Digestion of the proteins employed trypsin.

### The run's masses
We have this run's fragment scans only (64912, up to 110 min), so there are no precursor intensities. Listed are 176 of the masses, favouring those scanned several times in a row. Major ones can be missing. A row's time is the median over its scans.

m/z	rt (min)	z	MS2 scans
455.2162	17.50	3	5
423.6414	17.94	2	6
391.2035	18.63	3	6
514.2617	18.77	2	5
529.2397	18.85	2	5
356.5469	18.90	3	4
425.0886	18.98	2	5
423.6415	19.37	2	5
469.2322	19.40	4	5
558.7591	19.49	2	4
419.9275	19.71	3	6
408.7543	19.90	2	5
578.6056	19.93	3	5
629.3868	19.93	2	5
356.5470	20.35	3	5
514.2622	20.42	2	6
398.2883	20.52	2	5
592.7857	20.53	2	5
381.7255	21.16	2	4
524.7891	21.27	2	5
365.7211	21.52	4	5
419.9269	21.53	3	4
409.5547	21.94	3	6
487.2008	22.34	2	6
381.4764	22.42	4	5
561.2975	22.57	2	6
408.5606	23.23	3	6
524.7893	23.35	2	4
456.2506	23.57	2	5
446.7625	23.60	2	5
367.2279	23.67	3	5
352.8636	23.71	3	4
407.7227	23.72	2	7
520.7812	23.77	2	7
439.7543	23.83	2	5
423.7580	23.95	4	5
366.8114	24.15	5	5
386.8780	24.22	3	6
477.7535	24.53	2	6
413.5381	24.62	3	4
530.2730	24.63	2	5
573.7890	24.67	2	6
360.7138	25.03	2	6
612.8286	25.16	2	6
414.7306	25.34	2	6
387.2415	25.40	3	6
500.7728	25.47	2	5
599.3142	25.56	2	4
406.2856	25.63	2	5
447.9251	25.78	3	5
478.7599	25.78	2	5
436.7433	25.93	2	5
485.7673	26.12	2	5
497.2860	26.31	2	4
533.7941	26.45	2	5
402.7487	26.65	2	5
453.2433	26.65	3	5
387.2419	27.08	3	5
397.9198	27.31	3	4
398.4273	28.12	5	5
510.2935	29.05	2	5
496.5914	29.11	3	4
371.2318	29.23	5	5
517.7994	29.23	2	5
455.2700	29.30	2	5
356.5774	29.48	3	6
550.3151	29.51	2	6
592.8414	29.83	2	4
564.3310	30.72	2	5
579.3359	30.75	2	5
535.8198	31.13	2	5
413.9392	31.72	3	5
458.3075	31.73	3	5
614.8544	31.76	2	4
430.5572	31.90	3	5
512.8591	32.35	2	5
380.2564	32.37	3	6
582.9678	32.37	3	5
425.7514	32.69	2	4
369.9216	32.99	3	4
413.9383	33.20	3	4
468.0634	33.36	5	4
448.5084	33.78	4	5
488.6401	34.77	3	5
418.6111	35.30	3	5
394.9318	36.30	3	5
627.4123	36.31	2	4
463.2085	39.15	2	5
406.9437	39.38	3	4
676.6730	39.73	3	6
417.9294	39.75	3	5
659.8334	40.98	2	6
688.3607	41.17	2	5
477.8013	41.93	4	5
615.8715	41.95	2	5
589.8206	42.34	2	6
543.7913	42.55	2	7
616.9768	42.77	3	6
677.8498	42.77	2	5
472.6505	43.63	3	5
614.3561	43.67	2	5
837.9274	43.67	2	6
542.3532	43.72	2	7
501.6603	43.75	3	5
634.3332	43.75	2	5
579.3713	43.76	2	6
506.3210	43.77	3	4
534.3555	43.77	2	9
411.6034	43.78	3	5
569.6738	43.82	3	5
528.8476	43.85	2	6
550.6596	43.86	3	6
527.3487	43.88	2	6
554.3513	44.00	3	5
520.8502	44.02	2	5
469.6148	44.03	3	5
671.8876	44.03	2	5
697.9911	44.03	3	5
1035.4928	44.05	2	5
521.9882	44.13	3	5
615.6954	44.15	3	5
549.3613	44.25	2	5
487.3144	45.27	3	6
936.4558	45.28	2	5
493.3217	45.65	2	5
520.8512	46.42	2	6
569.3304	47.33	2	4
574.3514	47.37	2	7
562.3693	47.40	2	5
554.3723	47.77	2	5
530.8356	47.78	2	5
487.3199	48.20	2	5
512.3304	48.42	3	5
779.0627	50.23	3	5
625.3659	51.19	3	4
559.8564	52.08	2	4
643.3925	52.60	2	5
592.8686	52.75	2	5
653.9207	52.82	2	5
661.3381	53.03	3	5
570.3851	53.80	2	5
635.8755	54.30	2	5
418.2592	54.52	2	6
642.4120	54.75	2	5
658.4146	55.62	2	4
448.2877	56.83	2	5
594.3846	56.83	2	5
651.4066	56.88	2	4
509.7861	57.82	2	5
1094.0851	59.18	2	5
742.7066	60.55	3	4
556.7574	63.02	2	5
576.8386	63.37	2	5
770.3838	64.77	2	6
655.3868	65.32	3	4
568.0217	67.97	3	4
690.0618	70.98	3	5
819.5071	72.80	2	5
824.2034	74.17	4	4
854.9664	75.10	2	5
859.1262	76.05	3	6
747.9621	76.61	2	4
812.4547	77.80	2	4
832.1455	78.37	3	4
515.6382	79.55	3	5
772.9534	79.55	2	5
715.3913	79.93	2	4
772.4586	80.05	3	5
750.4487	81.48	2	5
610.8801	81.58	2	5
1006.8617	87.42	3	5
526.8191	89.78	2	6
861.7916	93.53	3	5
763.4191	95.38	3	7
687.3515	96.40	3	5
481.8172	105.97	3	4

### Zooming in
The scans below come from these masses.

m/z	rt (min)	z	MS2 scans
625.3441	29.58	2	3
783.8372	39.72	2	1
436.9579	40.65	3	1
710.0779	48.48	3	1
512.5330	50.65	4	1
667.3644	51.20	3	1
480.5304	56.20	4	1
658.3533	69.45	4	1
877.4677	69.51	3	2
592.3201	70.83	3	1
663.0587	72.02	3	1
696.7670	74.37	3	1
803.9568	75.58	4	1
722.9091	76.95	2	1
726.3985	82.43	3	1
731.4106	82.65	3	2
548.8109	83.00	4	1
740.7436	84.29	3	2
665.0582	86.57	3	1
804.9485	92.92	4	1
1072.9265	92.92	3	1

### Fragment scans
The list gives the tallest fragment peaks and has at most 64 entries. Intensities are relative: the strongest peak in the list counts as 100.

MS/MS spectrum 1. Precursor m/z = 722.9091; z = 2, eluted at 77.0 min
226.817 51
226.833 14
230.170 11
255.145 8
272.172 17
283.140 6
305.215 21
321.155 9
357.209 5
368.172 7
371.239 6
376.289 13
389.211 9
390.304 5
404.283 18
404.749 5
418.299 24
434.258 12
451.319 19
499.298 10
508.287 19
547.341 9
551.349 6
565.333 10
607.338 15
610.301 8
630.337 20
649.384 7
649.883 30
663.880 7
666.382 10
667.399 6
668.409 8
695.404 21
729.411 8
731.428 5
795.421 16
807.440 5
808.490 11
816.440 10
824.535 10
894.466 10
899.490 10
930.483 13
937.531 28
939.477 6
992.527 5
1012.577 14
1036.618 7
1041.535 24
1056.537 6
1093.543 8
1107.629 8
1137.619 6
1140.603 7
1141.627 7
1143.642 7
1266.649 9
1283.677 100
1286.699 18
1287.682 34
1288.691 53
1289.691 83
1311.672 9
Interpreted peaks:
  508.287 y4
  807.440 y7 +GLE
  894.466 y8 +S
  1041.535 y9 +F
  404.283 b1 +[TMTpro]-V
  551.349 b2 +F
  695.404 b4 +SG
  808.490 b5 +L
  937.531 b6 +E
  1107.629 b8 +VA
  321.155 y2-NH3
  376.289 a1
  305.215 whole tag
Top hit: [TMTpro]-VFSGLEVAYR
Estimated confidence: 0.99
Lower-ranked matches: none found

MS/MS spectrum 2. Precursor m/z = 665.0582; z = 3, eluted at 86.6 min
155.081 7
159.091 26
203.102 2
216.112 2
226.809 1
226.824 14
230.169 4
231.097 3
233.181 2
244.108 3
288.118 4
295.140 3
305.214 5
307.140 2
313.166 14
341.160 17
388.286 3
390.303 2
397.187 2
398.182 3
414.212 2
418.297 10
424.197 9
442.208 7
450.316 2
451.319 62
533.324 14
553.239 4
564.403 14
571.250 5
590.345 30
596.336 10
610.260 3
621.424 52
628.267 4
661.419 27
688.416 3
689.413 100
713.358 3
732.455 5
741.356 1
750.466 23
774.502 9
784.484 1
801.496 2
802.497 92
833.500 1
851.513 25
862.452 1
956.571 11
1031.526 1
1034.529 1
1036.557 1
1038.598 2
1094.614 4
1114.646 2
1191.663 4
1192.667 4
Interpreted peaks:
  451.319 y1 +K[TMTpro]
  564.403 y2 +L
  621.424 y3 +G
  750.466 y4 +E
  851.513 y5 +T
  1094.614 y7 +GW
  1191.663 y8 +P
  596.336 y8++
  418.297 b1 +[TMTpro]-L
  533.324 b2 +D
  590.345 b3 +G
  689.413 b4 +V
  802.497 b5 +I
  956.571 b7 +PG
  732.455 y4-H2O
  833.500 y5-H2O
  784.484 b5-H2O
  390.303 a1
  661.419 a4
  774.502 a5
  155.081 int PG
  203.102 int TE-CO
  216.112 int GW-CO
  231.097 int TE
  244.108 int GW
  288.118 int TEG
  341.160 int PGW
  442.208 int PGWT
  571.250 int PGWTE
  628.267 int PGWTEG
  159.091 immonium W
  305.214 whole tag
  1192.667 y8 iso1
Top hit: [TMTpro]-LDGVIPGWTEGLK[TMTpro]
Estimated confidence: 0.99
Lower-ranked matches: none found

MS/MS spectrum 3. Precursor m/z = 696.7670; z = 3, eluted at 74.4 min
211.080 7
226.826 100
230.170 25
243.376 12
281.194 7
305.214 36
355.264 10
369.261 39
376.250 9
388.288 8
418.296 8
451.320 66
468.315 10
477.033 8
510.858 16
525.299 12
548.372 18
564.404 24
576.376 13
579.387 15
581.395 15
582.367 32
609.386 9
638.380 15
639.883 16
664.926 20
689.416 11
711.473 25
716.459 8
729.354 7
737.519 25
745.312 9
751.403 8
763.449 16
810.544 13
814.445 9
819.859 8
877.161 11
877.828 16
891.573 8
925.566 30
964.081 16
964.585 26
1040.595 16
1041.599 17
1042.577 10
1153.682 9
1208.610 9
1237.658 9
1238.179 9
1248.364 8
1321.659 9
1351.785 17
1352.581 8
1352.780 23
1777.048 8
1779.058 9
Interpreted peaks:
  451.320 y1 +K[TMTpro]
  564.404 y2 +L
  711.473 y3 +F
  810.544 y4 +V
  925.566 y5 +D
  1040.595 y6 +N[Deamidated]
  1153.682 y7 +L
  1351.785 y9 +PT
  737.519 b1 +[TMTpro]-K[TMTpro]
  369.261 b1++
  468.315 b3++ +PT
  582.367 b5++ +LN[Deamidated]
  639.883 b6++ +D
  689.416 b7++ +V
  305.214 whole tag
  1041.599 y6 iso1
  1352.780 y9 iso1
Top hit: [TMTpro]-K[TMTpro]PTLN[Deamidated]DVFLK[TMTpro]
Estimated confidence: 0.99
Lower-ranked matches: none found

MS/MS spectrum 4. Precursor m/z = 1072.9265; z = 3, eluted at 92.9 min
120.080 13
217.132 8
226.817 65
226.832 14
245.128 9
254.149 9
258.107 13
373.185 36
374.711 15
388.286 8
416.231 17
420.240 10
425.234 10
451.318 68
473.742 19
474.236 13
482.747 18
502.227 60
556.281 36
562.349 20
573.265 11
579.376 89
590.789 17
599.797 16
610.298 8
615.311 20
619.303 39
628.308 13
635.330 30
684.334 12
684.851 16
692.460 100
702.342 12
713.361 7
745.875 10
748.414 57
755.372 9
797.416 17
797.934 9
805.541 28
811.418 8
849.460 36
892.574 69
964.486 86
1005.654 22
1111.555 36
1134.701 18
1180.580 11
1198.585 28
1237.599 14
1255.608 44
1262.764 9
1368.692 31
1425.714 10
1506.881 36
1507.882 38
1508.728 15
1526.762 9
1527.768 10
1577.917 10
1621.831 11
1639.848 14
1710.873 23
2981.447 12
Interpreted peaks:
  451.318 y1 +K[TMTpro]
  579.376 y2 +Q
  692.460 y3 +I
  805.541 y4 +I
  892.574 y5 +S
  1005.654 y6 +I
  1134.701 y7 +E
  1262.764 y8 +Q
  1506.881 y10 +PF
  1577.917 y11 +A
  420.240 b1 +[TMTpro]-D
  635.330 b3 +NT
  748.414 b4 +L
  849.460 b5 +T
  964.486 b6 +D
  1111.555 b7 +F
  1198.585 b8 +S
  1255.608 b9 +G
  1368.692 b10 +L
  1425.714 b11 +G
  1526.762 b12 +T
  1639.848 b13 +L
  1710.873 b14 +A
  562.349 y2-NH3
  1180.580 b8-H2O
  1237.599 b9-H2O
  1621.831 b13-H2O
  217.132 int PF-CO
  245.128 int PF
  258.107 int QE
  373.185 int PFQ
  502.227 int PFQE
  615.311 int PFQEI
  702.342 int PFQEIS
  120.080 immonium F
  1507.882 y10 iso1
  1527.768 b12 iso1
Top hit: [TMTpro]-DNTLTDFSGLGTLAPFQEISIIQK[TMTpro]
Estimated confidence: 0.99
Lower-ranked matches: none found

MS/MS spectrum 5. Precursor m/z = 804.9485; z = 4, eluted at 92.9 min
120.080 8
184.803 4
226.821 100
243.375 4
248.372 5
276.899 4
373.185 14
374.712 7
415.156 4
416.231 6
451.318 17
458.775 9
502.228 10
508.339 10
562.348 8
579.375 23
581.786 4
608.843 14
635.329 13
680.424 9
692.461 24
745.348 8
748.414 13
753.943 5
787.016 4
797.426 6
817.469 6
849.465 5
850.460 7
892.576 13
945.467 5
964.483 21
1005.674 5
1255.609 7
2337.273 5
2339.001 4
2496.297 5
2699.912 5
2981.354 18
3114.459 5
Same neutral mass as scan 4, at another charge and at about the same time. Shared peaks include that scan's b4, b5, b6, b9, y1, y2, y3 and y5.
Interpreted peaks:
  451.318 y1 +K[TMTpro]
  579.375 y2 +Q
  692.461 y3 +I
  892.576 y5 +SI
  753.943 y10++
  635.329 b3 +[TMTpro]-DNT
  748.414 b4 +L
  849.465 b5 +T
  964.483 b6 +D
  1255.609 b9 +FSG
  562.348 y2-NH3
  373.185 int PFQ
  502.228 int PFQE
  120.080 immonium F
Top hit: [TMTpro]-DNTLTDFSGLGTLAPFQEISIIQK[TMTpro]
Estimated confidence: 0.90
Lower-ranked matches: none found

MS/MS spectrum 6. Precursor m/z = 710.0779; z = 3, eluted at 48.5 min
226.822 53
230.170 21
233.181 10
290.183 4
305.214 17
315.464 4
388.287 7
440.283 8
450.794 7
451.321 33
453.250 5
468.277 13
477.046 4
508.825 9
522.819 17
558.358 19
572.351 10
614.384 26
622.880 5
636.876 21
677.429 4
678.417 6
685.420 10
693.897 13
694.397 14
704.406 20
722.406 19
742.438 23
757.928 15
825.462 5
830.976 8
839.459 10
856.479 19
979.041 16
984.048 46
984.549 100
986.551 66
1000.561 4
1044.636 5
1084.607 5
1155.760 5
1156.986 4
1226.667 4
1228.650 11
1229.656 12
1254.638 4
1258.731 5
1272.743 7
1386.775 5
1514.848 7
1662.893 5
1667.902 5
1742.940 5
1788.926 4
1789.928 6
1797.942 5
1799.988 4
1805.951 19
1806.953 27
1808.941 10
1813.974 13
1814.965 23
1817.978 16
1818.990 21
Interpreted peaks:
  451.321 y1 +K[TMTpro]
  614.384 y2 +Y
  685.420 y3 +A
  742.438 y4 +G
  856.479 y5 +N
  1084.607 y7 +VE
  1228.650 y9 +GS
  830.976 y10++ +K[TMTpro]
  468.277 b1 +[TMTpro]-Y
  450.794 b2++ +K[TMTpro]
  1044.636 b4 +GS
  522.819 b4++
  572.351 b5++ +V
  1272.743 b6 +E
  636.876 b6++
  1386.775 b7 +N
  693.897 b7++
  722.406 b8++ +G
  1514.848 b9 +A
  757.928 b9++
  839.459 b10++ +Y
  440.283 a1
  704.406 precursor-NH3+++
  305.214 whole tag
  694.397 b7++ iso1
  1229.656 y9 iso1
Top hit: [TMTpro]-YK[TMTpro]GSVENGAYK[TMTpro]
Estimated confidence: 0.99
Lower-ranked matches: none found

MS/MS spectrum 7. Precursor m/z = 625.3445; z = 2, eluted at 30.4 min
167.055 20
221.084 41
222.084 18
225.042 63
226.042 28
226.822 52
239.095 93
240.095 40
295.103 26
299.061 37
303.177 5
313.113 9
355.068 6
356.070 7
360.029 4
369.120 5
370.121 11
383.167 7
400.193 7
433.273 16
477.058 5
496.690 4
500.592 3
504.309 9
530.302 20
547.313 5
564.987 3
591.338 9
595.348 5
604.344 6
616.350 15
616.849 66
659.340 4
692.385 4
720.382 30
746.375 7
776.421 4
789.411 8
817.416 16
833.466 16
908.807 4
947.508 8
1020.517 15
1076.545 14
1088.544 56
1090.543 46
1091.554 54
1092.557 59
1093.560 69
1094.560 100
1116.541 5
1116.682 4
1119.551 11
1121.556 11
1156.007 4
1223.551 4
Interpreted peaks:
  303.177 y2 +QR
  530.302 y4 +LN
  659.340 y5 +E
  746.375 y6 +S
  817.416 y7 +A
  433.273 b1 +[TMTpro]-Q
  504.309 b2 +A
  591.338 b3 +S
  720.382 b4 +E
  833.466 b5 +L
  947.508 b6 +N
  400.193 y3-NH3
  692.385 a4
Top hit: [TMTpro]-QASELNQR
Estimated confidence: 0.90
Lower-ranked matches: none found

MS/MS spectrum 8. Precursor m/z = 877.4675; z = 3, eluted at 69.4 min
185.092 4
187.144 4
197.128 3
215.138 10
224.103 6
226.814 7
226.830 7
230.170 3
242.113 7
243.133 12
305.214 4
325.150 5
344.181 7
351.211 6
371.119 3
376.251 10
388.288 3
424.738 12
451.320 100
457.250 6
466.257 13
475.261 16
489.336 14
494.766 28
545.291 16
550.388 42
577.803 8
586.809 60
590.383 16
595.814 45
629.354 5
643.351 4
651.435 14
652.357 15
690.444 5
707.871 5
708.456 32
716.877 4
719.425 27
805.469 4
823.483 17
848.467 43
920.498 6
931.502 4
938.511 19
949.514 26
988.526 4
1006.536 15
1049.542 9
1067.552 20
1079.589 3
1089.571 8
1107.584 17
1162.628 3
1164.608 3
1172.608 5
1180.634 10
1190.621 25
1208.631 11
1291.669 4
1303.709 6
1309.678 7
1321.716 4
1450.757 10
Interpreted peaks:
  451.320 y1 +K[TMTpro]
  550.388 y2 +V
  651.435 y3 +T
  708.456 y4 +G
  823.483 y5 +D
  938.511 y6 +D
  1067.552 y7 +E
  1180.634 y8 +I
  1309.678 y9 +E
  376.251 b1 +[TMTpro]-A
  489.336 b2 +L
  590.383 b3 +T
  719.425 b4 +E
  848.467 b5 +E
  949.514 b6 +T
  1006.536 b7 +G
  1107.584 b8 +T
  1208.631 b9 +T
  1321.716 b10 +I
  1450.757 b11 +E
  690.444 y4-H2O
  805.469 y5-H2O
  920.498 y6-H2O
  1049.542 y7-H2O
  1162.628 y8-H2O
  1291.669 y9-H2O
  931.502 b6-H2O
  988.526 b7-H2O
  1089.571 b8-H2O
  1190.621 b9-H2O
  1303.709 b10-H2O
  1079.589 a8
  187.144 int LT-CO
  197.128 int LT-H2O
  215.138 int LT
  243.133 int IE
  344.181 int LTE
  305.214 whole tag
Top hit: [TMTpro]-ALTEETGTTIEIEDDGTVK[TMTpro]
Estimated confidence: 0.99
Lower-ranked matches: none found

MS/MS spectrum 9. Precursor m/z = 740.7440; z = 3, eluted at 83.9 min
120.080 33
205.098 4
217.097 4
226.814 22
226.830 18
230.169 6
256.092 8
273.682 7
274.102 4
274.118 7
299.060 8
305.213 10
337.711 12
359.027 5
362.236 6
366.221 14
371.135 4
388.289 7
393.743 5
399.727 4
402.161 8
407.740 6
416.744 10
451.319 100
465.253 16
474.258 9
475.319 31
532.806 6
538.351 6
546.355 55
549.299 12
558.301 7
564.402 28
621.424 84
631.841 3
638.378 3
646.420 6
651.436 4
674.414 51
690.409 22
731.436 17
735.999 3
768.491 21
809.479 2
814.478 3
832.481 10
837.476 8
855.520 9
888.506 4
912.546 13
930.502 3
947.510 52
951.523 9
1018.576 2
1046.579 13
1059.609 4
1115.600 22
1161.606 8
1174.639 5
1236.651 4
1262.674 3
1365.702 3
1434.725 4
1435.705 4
Interpreted peaks:
  451.319 y1 +K[TMTpro]
  564.402 y2 +L
  621.424 y3 +G
  768.491 y4 +F
  855.520 y5 +S
  912.546 y6 +G
  1059.609 y7 +F
  1174.639 y8 +S[Formyl]
  362.236 b1 +[TMTpro]-G
  475.319 b2 +L
  546.355 b3 +A
  674.414 b4 +Q
  731.436 b5 +G
  832.481 b6 +T
  947.510 b7 +D
  1046.579 b8 +V
  1161.606 b9 +S[Formyl]
  1365.702 b11 +FG
  814.478 b6-H2O
  1434.725 b12-H2O
  1435.705 b12-NH3
  646.420 a4
  205.098 int FG
  256.092 int GTD-H2O
  274.102 int GTD
  402.161 int QGTD
  120.080 immonium F
  305.213 whole tag
Top hit: [TMTpro]-GLAQGTDVS[Formyl]FGSFGLK[TMTpro]
Estimated confidence: 0.90
Lower-ranked matches: none found

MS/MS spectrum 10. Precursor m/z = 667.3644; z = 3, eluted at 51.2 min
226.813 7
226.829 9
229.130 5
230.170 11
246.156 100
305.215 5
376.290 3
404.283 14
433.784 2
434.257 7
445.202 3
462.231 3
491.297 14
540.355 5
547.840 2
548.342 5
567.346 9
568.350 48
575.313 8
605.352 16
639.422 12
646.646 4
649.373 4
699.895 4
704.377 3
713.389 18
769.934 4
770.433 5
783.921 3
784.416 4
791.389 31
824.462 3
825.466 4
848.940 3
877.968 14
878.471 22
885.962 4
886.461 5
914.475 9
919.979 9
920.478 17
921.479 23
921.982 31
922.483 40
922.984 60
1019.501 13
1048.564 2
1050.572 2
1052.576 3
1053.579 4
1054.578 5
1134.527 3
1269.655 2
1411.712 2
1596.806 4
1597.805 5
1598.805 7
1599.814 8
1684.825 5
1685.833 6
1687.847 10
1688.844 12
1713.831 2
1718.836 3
Interpreted peaks:
  246.156 y2 +AR
  462.231 y4 +TD
  575.313 y5 +I
  791.389 y7 +SE
  1019.501 y9 +ID
  1134.527 y10 +D
  783.921 y11++ +K[TMTpro]
  434.257 b1 +[TMTpro]-E
  433.784 b2++ +K[TMTpro]
  491.297 b3++ +D
  547.840 b4++ +I
  605.352 b5++ +D
  713.389 b7++ +SE
  769.934 b8++ +I
  877.968 b10++ +TD
  229.130 y2-NH3
  445.202 y4-NH3
  305.215 whole tag
  770.433 b8++ iso1
  784.416 y11++ iso1
  878.471 b10++ iso1
Top hit: [TMTpro]-EK[TMTpro]DIDSEITDAR
Estimated confidence: 0.99
Lower-ranked matches: none found

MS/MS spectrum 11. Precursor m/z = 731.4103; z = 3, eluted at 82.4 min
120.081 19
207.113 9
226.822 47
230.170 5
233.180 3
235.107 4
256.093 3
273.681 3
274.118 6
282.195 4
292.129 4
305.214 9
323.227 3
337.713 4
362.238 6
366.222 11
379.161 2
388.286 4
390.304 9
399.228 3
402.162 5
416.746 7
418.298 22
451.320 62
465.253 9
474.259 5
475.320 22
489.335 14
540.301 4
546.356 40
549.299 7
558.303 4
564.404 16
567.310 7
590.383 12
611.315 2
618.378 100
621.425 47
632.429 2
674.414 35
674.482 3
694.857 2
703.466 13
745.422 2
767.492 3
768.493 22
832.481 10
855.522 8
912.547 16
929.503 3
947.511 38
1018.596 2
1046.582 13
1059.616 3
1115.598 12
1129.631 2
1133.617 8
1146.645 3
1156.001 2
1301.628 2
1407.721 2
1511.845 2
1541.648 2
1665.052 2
Against scan 9, this peptide measures about 28.00 Da lighter. The peaks in common include that scan's b8, y1, y2, y3, y4, y5, y6 and y7. Moved by the same mass: that scan's b9 to 1133.617, y8 to 1146.645.
Interpreted peaks:
  451.320 y1 +K[TMTpro]
  564.404 y2 +L
  621.425 y3 +G
  768.493 y4 +F
  855.522 y5 +S
  912.547 y6 +G
  1059.616 y7 +F
  1146.645 y8 +S
  362.238 b1 +[TMTpro]-G
  475.320 b2 +L
  546.356 b3 +A
  674.414 b4 +Q
  832.481 b6 +GT
  947.511 b7 +D
  1046.582 b8 +V
  1133.617 b9 +S
  929.503 b7-H2O
  1115.598 b9-H2O
  207.113 int SF-CO
  235.107 int SF
  274.118 int SFG-H2O
  292.129 int SFG
  379.161 int SFGS
  402.162 int QGTD
  120.081 immonium F
  305.214 whole tag
Top hit: [TMTpro]-GLAQGTDVSFGSFGLK[TMTpro]
Estimated confidence: 0.99
Lower-ranked matches: none found

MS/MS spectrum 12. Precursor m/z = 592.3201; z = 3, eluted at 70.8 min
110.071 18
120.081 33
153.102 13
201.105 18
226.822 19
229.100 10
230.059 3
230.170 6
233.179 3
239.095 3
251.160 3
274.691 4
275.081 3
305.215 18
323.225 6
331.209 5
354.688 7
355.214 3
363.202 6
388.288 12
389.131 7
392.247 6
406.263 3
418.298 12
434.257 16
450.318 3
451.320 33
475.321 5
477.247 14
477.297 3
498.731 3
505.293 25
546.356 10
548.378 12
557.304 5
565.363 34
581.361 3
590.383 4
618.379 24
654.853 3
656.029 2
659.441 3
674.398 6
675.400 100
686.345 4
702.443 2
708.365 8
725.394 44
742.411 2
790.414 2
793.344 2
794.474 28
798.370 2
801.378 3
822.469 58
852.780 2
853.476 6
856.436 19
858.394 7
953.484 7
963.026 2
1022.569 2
Interpreted peaks:
  451.320 y1 +K[TMTpro]
  565.363 y2 +N
  725.394 y3 +C[Carbamidomethyl]
  363.202 y3++
  856.436 y4 +M
  953.484 y5 +P
  477.247 y5++
  434.257 b1 +[TMTpro]-E
  505.293 b2 +A
  618.379 b3 +L
  675.400 b4 +G
  822.469 b5 +F
  708.365 y3-NH3
  354.688 y3-NH3++
  406.263 a1
  477.297 a2
  590.383 a3
  794.474 a5
  201.105 int PM-CO
  229.100 int PM
  275.081 int C[Carbamidomethyl]N
  389.131 int PMC[Carbamidomethyl]
  120.081 immonium F
  305.215 whole tag
Top hit: [TMTpro]-EALGFPMC[Carbamidomethyl]NK[TMTpro]
Estimated confidence: 0.99
Lower-ranked matches: none found

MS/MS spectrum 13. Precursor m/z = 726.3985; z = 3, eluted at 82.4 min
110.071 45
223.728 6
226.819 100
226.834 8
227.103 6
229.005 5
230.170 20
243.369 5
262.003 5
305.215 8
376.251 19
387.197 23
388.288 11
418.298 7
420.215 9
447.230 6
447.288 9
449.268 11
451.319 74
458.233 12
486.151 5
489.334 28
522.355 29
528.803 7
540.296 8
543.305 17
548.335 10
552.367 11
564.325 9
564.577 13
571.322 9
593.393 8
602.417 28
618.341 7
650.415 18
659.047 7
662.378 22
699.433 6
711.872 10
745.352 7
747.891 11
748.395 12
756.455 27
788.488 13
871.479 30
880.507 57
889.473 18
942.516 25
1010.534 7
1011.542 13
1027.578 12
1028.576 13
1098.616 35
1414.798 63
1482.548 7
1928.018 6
Interpreted peaks:
  451.319 y1 +K[TMTpro]
  552.367 y2 +T
  699.433 y3 +F
  756.455 y4 +G
  871.479 y5 +N[Deamidated]
  942.516 y6 +A
  540.296 y7++ +H
  376.251 b1 +[TMTpro]-A
  489.334 b2 +I
  602.417 b3 +L
  880.507 b5 +YD
  1027.578 b6 +F
  1098.616 b7 +A
  618.341 b8++ +H
  110.071 immonium H
  305.215 whole tag
  1028.576 b6 iso1
Top hit: [TMTpro]-AILYDFAHAN[Deamidated]GFTK[TMTpro]
Estimated confidence: 0.99
Lower-ranked matches: none found

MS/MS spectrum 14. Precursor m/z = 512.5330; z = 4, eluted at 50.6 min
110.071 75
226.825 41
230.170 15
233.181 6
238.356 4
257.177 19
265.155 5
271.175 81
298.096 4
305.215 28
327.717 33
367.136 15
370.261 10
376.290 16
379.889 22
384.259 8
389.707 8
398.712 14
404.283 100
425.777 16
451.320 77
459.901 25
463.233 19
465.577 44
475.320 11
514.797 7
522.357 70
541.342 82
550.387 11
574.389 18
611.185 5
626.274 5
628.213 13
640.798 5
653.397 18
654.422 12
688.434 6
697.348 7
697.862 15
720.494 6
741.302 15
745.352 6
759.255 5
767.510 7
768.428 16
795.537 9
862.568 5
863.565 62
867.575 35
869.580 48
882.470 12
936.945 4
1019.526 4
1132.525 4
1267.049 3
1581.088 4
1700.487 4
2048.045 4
Interpreted peaks:
  451.320 y1 +K[TMTpro]
  522.357 y2 +A
  653.397 y3 +M
  768.428 y4 +D
  882.470 y5 +N
  1019.526 y6 +H
  697.348 y9++ +ITC[Carbamidomethyl]
  404.283 b1 +[TMTpro]-V
  541.342 b2 +H
  271.175 b2++
  654.422 b3 +L
  327.717 b3++
  767.510 b4 +I
  384.259 b4++
  514.797 b6++ +TC[Carbamidomethyl]
  697.862 b9++ +HND
  465.577 b9+++
  425.777 b5-H2O++
  376.290 a1
  298.096 int C[Carbamidomethyl]H
  367.136 int HND
  110.071 immonium H
  305.215 whole tag
Top hit: [TMTpro]-VHLITC[Carbamidomethyl]HNDMAK[TMTpro]
Estimated confidence: 0.99
Lower-ranked matches: none found

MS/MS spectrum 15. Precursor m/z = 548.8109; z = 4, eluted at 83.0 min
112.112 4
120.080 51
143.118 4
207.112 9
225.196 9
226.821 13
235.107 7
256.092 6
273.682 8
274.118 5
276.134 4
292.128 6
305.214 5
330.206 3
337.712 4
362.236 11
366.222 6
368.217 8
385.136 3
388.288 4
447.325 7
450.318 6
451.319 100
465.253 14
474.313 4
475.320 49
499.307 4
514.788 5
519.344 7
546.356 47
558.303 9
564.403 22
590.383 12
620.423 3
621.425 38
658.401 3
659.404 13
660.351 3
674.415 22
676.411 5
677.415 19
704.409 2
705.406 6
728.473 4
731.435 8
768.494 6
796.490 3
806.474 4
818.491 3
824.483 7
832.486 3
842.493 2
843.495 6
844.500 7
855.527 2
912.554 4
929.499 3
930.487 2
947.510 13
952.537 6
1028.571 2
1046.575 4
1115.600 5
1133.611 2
Same neutral mass as scan 11, in a different charge state. Shared peaks include scan 11's b8, b9, y1, y2, y3, y4, y5 and y6.
Interpreted peaks:
  451.319 y1 +K[TMTpro]
  564.403 y2 +L
  621.425 y3 +G
  768.494 y4 +F
  855.527 y5 +S
  912.554 y6 +G
  362.236 b1 +[TMTpro]-G
  475.320 b2 +L
  546.356 b3 +A
  674.415 b4 +Q
  731.435 b5 +G
  832.486 b6 +T
  947.510 b7 +D
  1046.575 b8 +V
  1133.611 b9 +S
  929.499 b7-H2O
  930.487 b7-NH3
  1028.571 b8-H2O
  1115.600 b9-H2O
  447.325 a2
  207.112 int SF-CO
  235.107 int SF
  274.118 int SFG-H2O
  292.128 int SFG
  120.080 immonium F
  305.214 whole tag
Top hit: [TMTpro]-GLAQGTDVSFGSFGLK[TMTpro]
Estimated confidence: 0.99
Lower-ranked matches: none found

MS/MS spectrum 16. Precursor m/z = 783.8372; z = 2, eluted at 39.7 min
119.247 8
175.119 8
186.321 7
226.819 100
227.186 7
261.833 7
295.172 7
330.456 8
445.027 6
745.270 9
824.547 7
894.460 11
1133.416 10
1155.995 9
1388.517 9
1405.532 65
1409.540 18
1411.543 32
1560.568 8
Interpreted peaks: none
Top hit: not identified

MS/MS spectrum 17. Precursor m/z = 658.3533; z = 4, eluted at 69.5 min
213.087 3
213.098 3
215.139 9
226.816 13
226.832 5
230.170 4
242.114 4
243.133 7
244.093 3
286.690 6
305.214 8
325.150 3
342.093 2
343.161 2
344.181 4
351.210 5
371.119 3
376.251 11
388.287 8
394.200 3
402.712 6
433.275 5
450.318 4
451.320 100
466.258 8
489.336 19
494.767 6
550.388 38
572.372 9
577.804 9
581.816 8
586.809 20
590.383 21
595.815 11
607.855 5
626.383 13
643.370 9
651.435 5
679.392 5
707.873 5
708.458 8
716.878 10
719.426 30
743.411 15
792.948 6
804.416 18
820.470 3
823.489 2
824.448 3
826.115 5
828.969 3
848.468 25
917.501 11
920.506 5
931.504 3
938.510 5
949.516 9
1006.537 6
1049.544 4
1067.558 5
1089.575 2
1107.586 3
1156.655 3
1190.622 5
The same neutral mass as scan 8, at another charge and at about the same time. Recurring here: that scan's b8, y1, y2, y3, y4, y5, y6 and y7.
Interpreted peaks:
  451.320 y1 +K[TMTpro]
  550.388 y2 +V
  651.435 y3 +T
  708.458 y4 +G
  823.489 y5 +D
  938.510 y6 +D
  1067.558 y7 +E
  376.251 b1 +[TMTpro]-A
  489.336 b2 +L
  590.383 b3 +T
  719.426 b4 +E
  848.468 b5 +E
  949.516 b6 +T
  1006.537 b7 +G
  1107.586 b8 +T
  920.506 y6-H2O
  1049.544 y7-H2O
  581.816 y8-H2O++
  804.416 y12-NH3++
  572.372 b3-H2O
  931.504 b6-H2O
  1089.575 b8-H2O
  1190.622 b9-H2O
  820.470 a5
  215.139 int LT
  243.133 int IE
  344.181 int LTE
  305.214 whole tag
Top hit: [TMTpro]-ALTEETGTTIEIEDDGTVK[TMTpro]
Estimated confidence: 0.99
Lower-ranked matches: none found

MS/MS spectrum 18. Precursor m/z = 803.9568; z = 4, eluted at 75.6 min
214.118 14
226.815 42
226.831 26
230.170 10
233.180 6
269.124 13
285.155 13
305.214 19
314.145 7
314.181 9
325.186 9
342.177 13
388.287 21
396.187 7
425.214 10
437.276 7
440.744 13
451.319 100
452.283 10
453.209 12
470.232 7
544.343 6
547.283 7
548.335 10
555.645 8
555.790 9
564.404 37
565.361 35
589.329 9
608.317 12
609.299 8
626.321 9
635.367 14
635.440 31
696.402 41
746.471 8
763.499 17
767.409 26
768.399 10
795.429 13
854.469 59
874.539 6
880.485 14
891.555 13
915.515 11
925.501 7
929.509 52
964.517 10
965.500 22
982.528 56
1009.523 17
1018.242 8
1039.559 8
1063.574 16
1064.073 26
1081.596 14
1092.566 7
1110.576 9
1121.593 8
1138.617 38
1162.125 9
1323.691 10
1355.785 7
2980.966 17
Interpreted peaks:
  451.319 y1 +K[TMTpro]
  564.404 y2 +L
  635.440 y3 +A
  763.499 y4 +Q
  891.555 y5 +Q
  544.343 y7++ +PV
  1355.785 y10 +PGN
  452.283 b1 +[TMTpro]-F
  767.409 b5
  880.485 b6 +L
  1009.523 b7 +E
  1110.576 b8 +T
  929.509 b12++
  1063.574 b15++ +PGN
  746.471 y4-NH3
  874.539 y5-NH3
  1092.566 b8-H2O
  269.124 int PGN
  285.155 int GNL
  325.186 int PVQ
  342.177 int GGNL
  635.367 int SDK[TMTpro]
  305.214 whole tag
  1064.073 b15++ iso1
Top hit: [TMTpro]-FSGGNLETLSDK[TMTpro]PGNPVQQALK[TMTpro]
Estimated confidence: 0.99
Lower-ranked matches: none found

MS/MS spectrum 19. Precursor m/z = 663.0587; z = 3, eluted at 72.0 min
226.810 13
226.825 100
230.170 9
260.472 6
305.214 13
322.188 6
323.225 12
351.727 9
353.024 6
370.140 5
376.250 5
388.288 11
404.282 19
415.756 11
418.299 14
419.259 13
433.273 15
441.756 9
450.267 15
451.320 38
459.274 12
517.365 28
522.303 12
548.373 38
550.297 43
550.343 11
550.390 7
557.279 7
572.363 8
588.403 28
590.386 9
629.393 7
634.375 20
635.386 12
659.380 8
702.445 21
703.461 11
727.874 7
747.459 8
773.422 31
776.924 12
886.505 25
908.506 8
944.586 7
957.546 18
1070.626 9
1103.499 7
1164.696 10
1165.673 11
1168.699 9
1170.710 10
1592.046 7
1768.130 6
Interpreted peaks:
  659.380 y6
  773.422 y7 +N
  886.505 y8 +L
  957.546 y9 +A
  1070.626 y10 +L
  404.282 b1 +[TMTpro]-V
  517.365 b2 +L
  588.403 b3 +A
  702.445 b4 +N
  305.214 whole tag
Top hit: [TMTpro]-VLANQSLALNSGVQIR
Estimated confidence: 0.99
Lower-ranked matches: none found

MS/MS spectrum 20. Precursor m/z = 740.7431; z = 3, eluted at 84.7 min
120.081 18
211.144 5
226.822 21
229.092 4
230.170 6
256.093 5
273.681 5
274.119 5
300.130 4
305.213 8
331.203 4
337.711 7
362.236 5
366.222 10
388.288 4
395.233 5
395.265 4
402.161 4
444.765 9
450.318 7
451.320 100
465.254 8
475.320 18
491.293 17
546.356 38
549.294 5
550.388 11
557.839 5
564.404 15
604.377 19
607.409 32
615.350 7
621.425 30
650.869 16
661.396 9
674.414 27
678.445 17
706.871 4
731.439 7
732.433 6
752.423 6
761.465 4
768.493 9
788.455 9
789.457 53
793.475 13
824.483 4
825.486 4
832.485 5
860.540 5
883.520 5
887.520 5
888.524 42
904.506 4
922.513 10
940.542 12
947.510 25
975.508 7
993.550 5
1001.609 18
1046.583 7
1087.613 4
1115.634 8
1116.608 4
Same precursor as scan 9. A modification may sit on another residue here, which would move the fragments between the two sites. Recurring here: that scan's b5, b6, b7, b8, y1, y2, y3 and y4.
Interpreted peaks:
  451.320 y1 +K[TMTpro]
  564.404 y2 +L
  621.425 y3 +G
  768.493 y4 +F
  883.520 y5 +S[Formyl]
  940.542 y6 +G
  1087.613 y7 +F
  362.236 b1 +[TMTpro]-G
  475.320 b2 +L
  546.356 b3 +A
  674.414 b4 +Q
  731.439 b5 +G
  832.485 b6 +T
  947.510 b7 +D
  1046.583 b8 +V
  402.161 int QGTD
  120.081 immonium F
  305.213 whole tag
Top hit: [TMTpro]-GLAQGTDVSFGS[Formyl]FGLK[TMTpro]
Estimated confidence: 0.90
Lower-ranked matches: none found

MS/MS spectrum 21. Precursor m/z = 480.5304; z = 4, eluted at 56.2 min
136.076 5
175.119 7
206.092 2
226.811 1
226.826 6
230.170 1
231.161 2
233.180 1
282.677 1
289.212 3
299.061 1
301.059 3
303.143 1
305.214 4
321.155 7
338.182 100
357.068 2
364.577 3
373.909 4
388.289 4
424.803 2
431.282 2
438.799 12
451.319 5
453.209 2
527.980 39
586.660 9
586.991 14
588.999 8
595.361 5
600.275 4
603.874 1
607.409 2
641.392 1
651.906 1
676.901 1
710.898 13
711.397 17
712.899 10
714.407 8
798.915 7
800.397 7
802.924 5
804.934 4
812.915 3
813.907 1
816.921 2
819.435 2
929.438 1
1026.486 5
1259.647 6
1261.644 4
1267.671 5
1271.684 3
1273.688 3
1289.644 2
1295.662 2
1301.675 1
Interpreted peaks:
  175.119 y1 +R
  338.182 y2 +Y
  453.209 y3 +D
  600.275 y4 +F
  800.397 y6 +SI
  929.438 y7 +E
  1026.486 y8 +P
  231.161 b1++ +[TMTpro]-R
  373.909 b4+++ +K[TMTpro]PE
  603.874 b5++ +S
  527.980 b8+++ +IFD
  321.155 y2-NH3
  438.799 b2-NH3++
  595.361 b5-NH3++
  651.906 b6-NH3++
  136.076 immonium Y
  305.214 whole tag
Top hit: [TMTpro]-RK[TMTpro]PESIFDYR
Estimated confidence: 0.99
Lower-ranked matches: none found

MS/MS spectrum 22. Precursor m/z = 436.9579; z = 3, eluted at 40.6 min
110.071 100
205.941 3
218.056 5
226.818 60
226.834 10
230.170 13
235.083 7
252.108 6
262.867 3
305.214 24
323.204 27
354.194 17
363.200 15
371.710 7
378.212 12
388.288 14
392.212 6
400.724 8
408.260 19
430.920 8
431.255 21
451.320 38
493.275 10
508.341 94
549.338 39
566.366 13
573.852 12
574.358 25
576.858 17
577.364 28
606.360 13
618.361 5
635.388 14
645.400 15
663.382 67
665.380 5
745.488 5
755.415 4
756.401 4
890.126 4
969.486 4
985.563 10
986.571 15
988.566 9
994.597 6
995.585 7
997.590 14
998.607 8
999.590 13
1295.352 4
Interpreted peaks: none
Top hit: no reliable match

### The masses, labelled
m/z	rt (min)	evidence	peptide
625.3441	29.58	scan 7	[TMTpro]-QASELNQR
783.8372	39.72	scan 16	no label
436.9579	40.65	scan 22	no label
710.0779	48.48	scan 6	[TMTpro]-YK[TMTpro]GSVENGAYK[TMTpro]
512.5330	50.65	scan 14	[TMTpro]-VHLITC[Carbamidomethyl]HNDMAK[TMTpro]
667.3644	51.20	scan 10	[TMTpro]-EK[TMTpro]DIDSEITDAR
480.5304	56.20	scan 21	[TMTpro]-RK[TMTpro]PESIFDYR
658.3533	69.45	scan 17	[TMTpro]-ALTEETGTTIEIEDDGTVK[TMTpro]
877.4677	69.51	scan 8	[TMTpro]-ALTEETGTTIEIEDDGTVK[TMTpro]
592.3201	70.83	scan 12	[TMTpro]-EALGFPMC[Carbamidomethyl]NK[TMTpro]
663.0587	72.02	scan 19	[TMTpro]-VLANQSLALNSGVQIR
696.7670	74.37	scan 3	[TMTpro]-K[TMTpro]PTLN[Deamidated]DVFLK[TMTpro]
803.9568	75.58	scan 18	[TMTpro]-FSGGNLETLSDK[TMTpro]PGNPVQQALK[TMTpro]
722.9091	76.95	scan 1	[TMTpro]-VFSGLEVAYR
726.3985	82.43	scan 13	[TMTpro]-AILYDFAHAN[Deamidated]GFTK[TMTpro]
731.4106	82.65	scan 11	[TMTpro]-GLAQGTDVSFGSFGLK[TMTpro]
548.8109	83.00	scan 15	[TMTpro]-GLAQGTDVSFGSFGLK[TMTpro]
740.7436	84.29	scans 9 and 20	[TMTpro]-GLAQGTDVS[Formyl]FGSFGLK[TMTpro]
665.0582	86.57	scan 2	[TMTpro]-LDGVIPGWTEGLK[TMTpro]
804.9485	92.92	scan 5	[TMTpro]-DNTLTDFSGLGTLAPFQEISIIQK[TMTpro]
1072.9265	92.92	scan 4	[TMTpro]-DNTLTDFSGLGTLAPFQEISIIQK[TMTpro]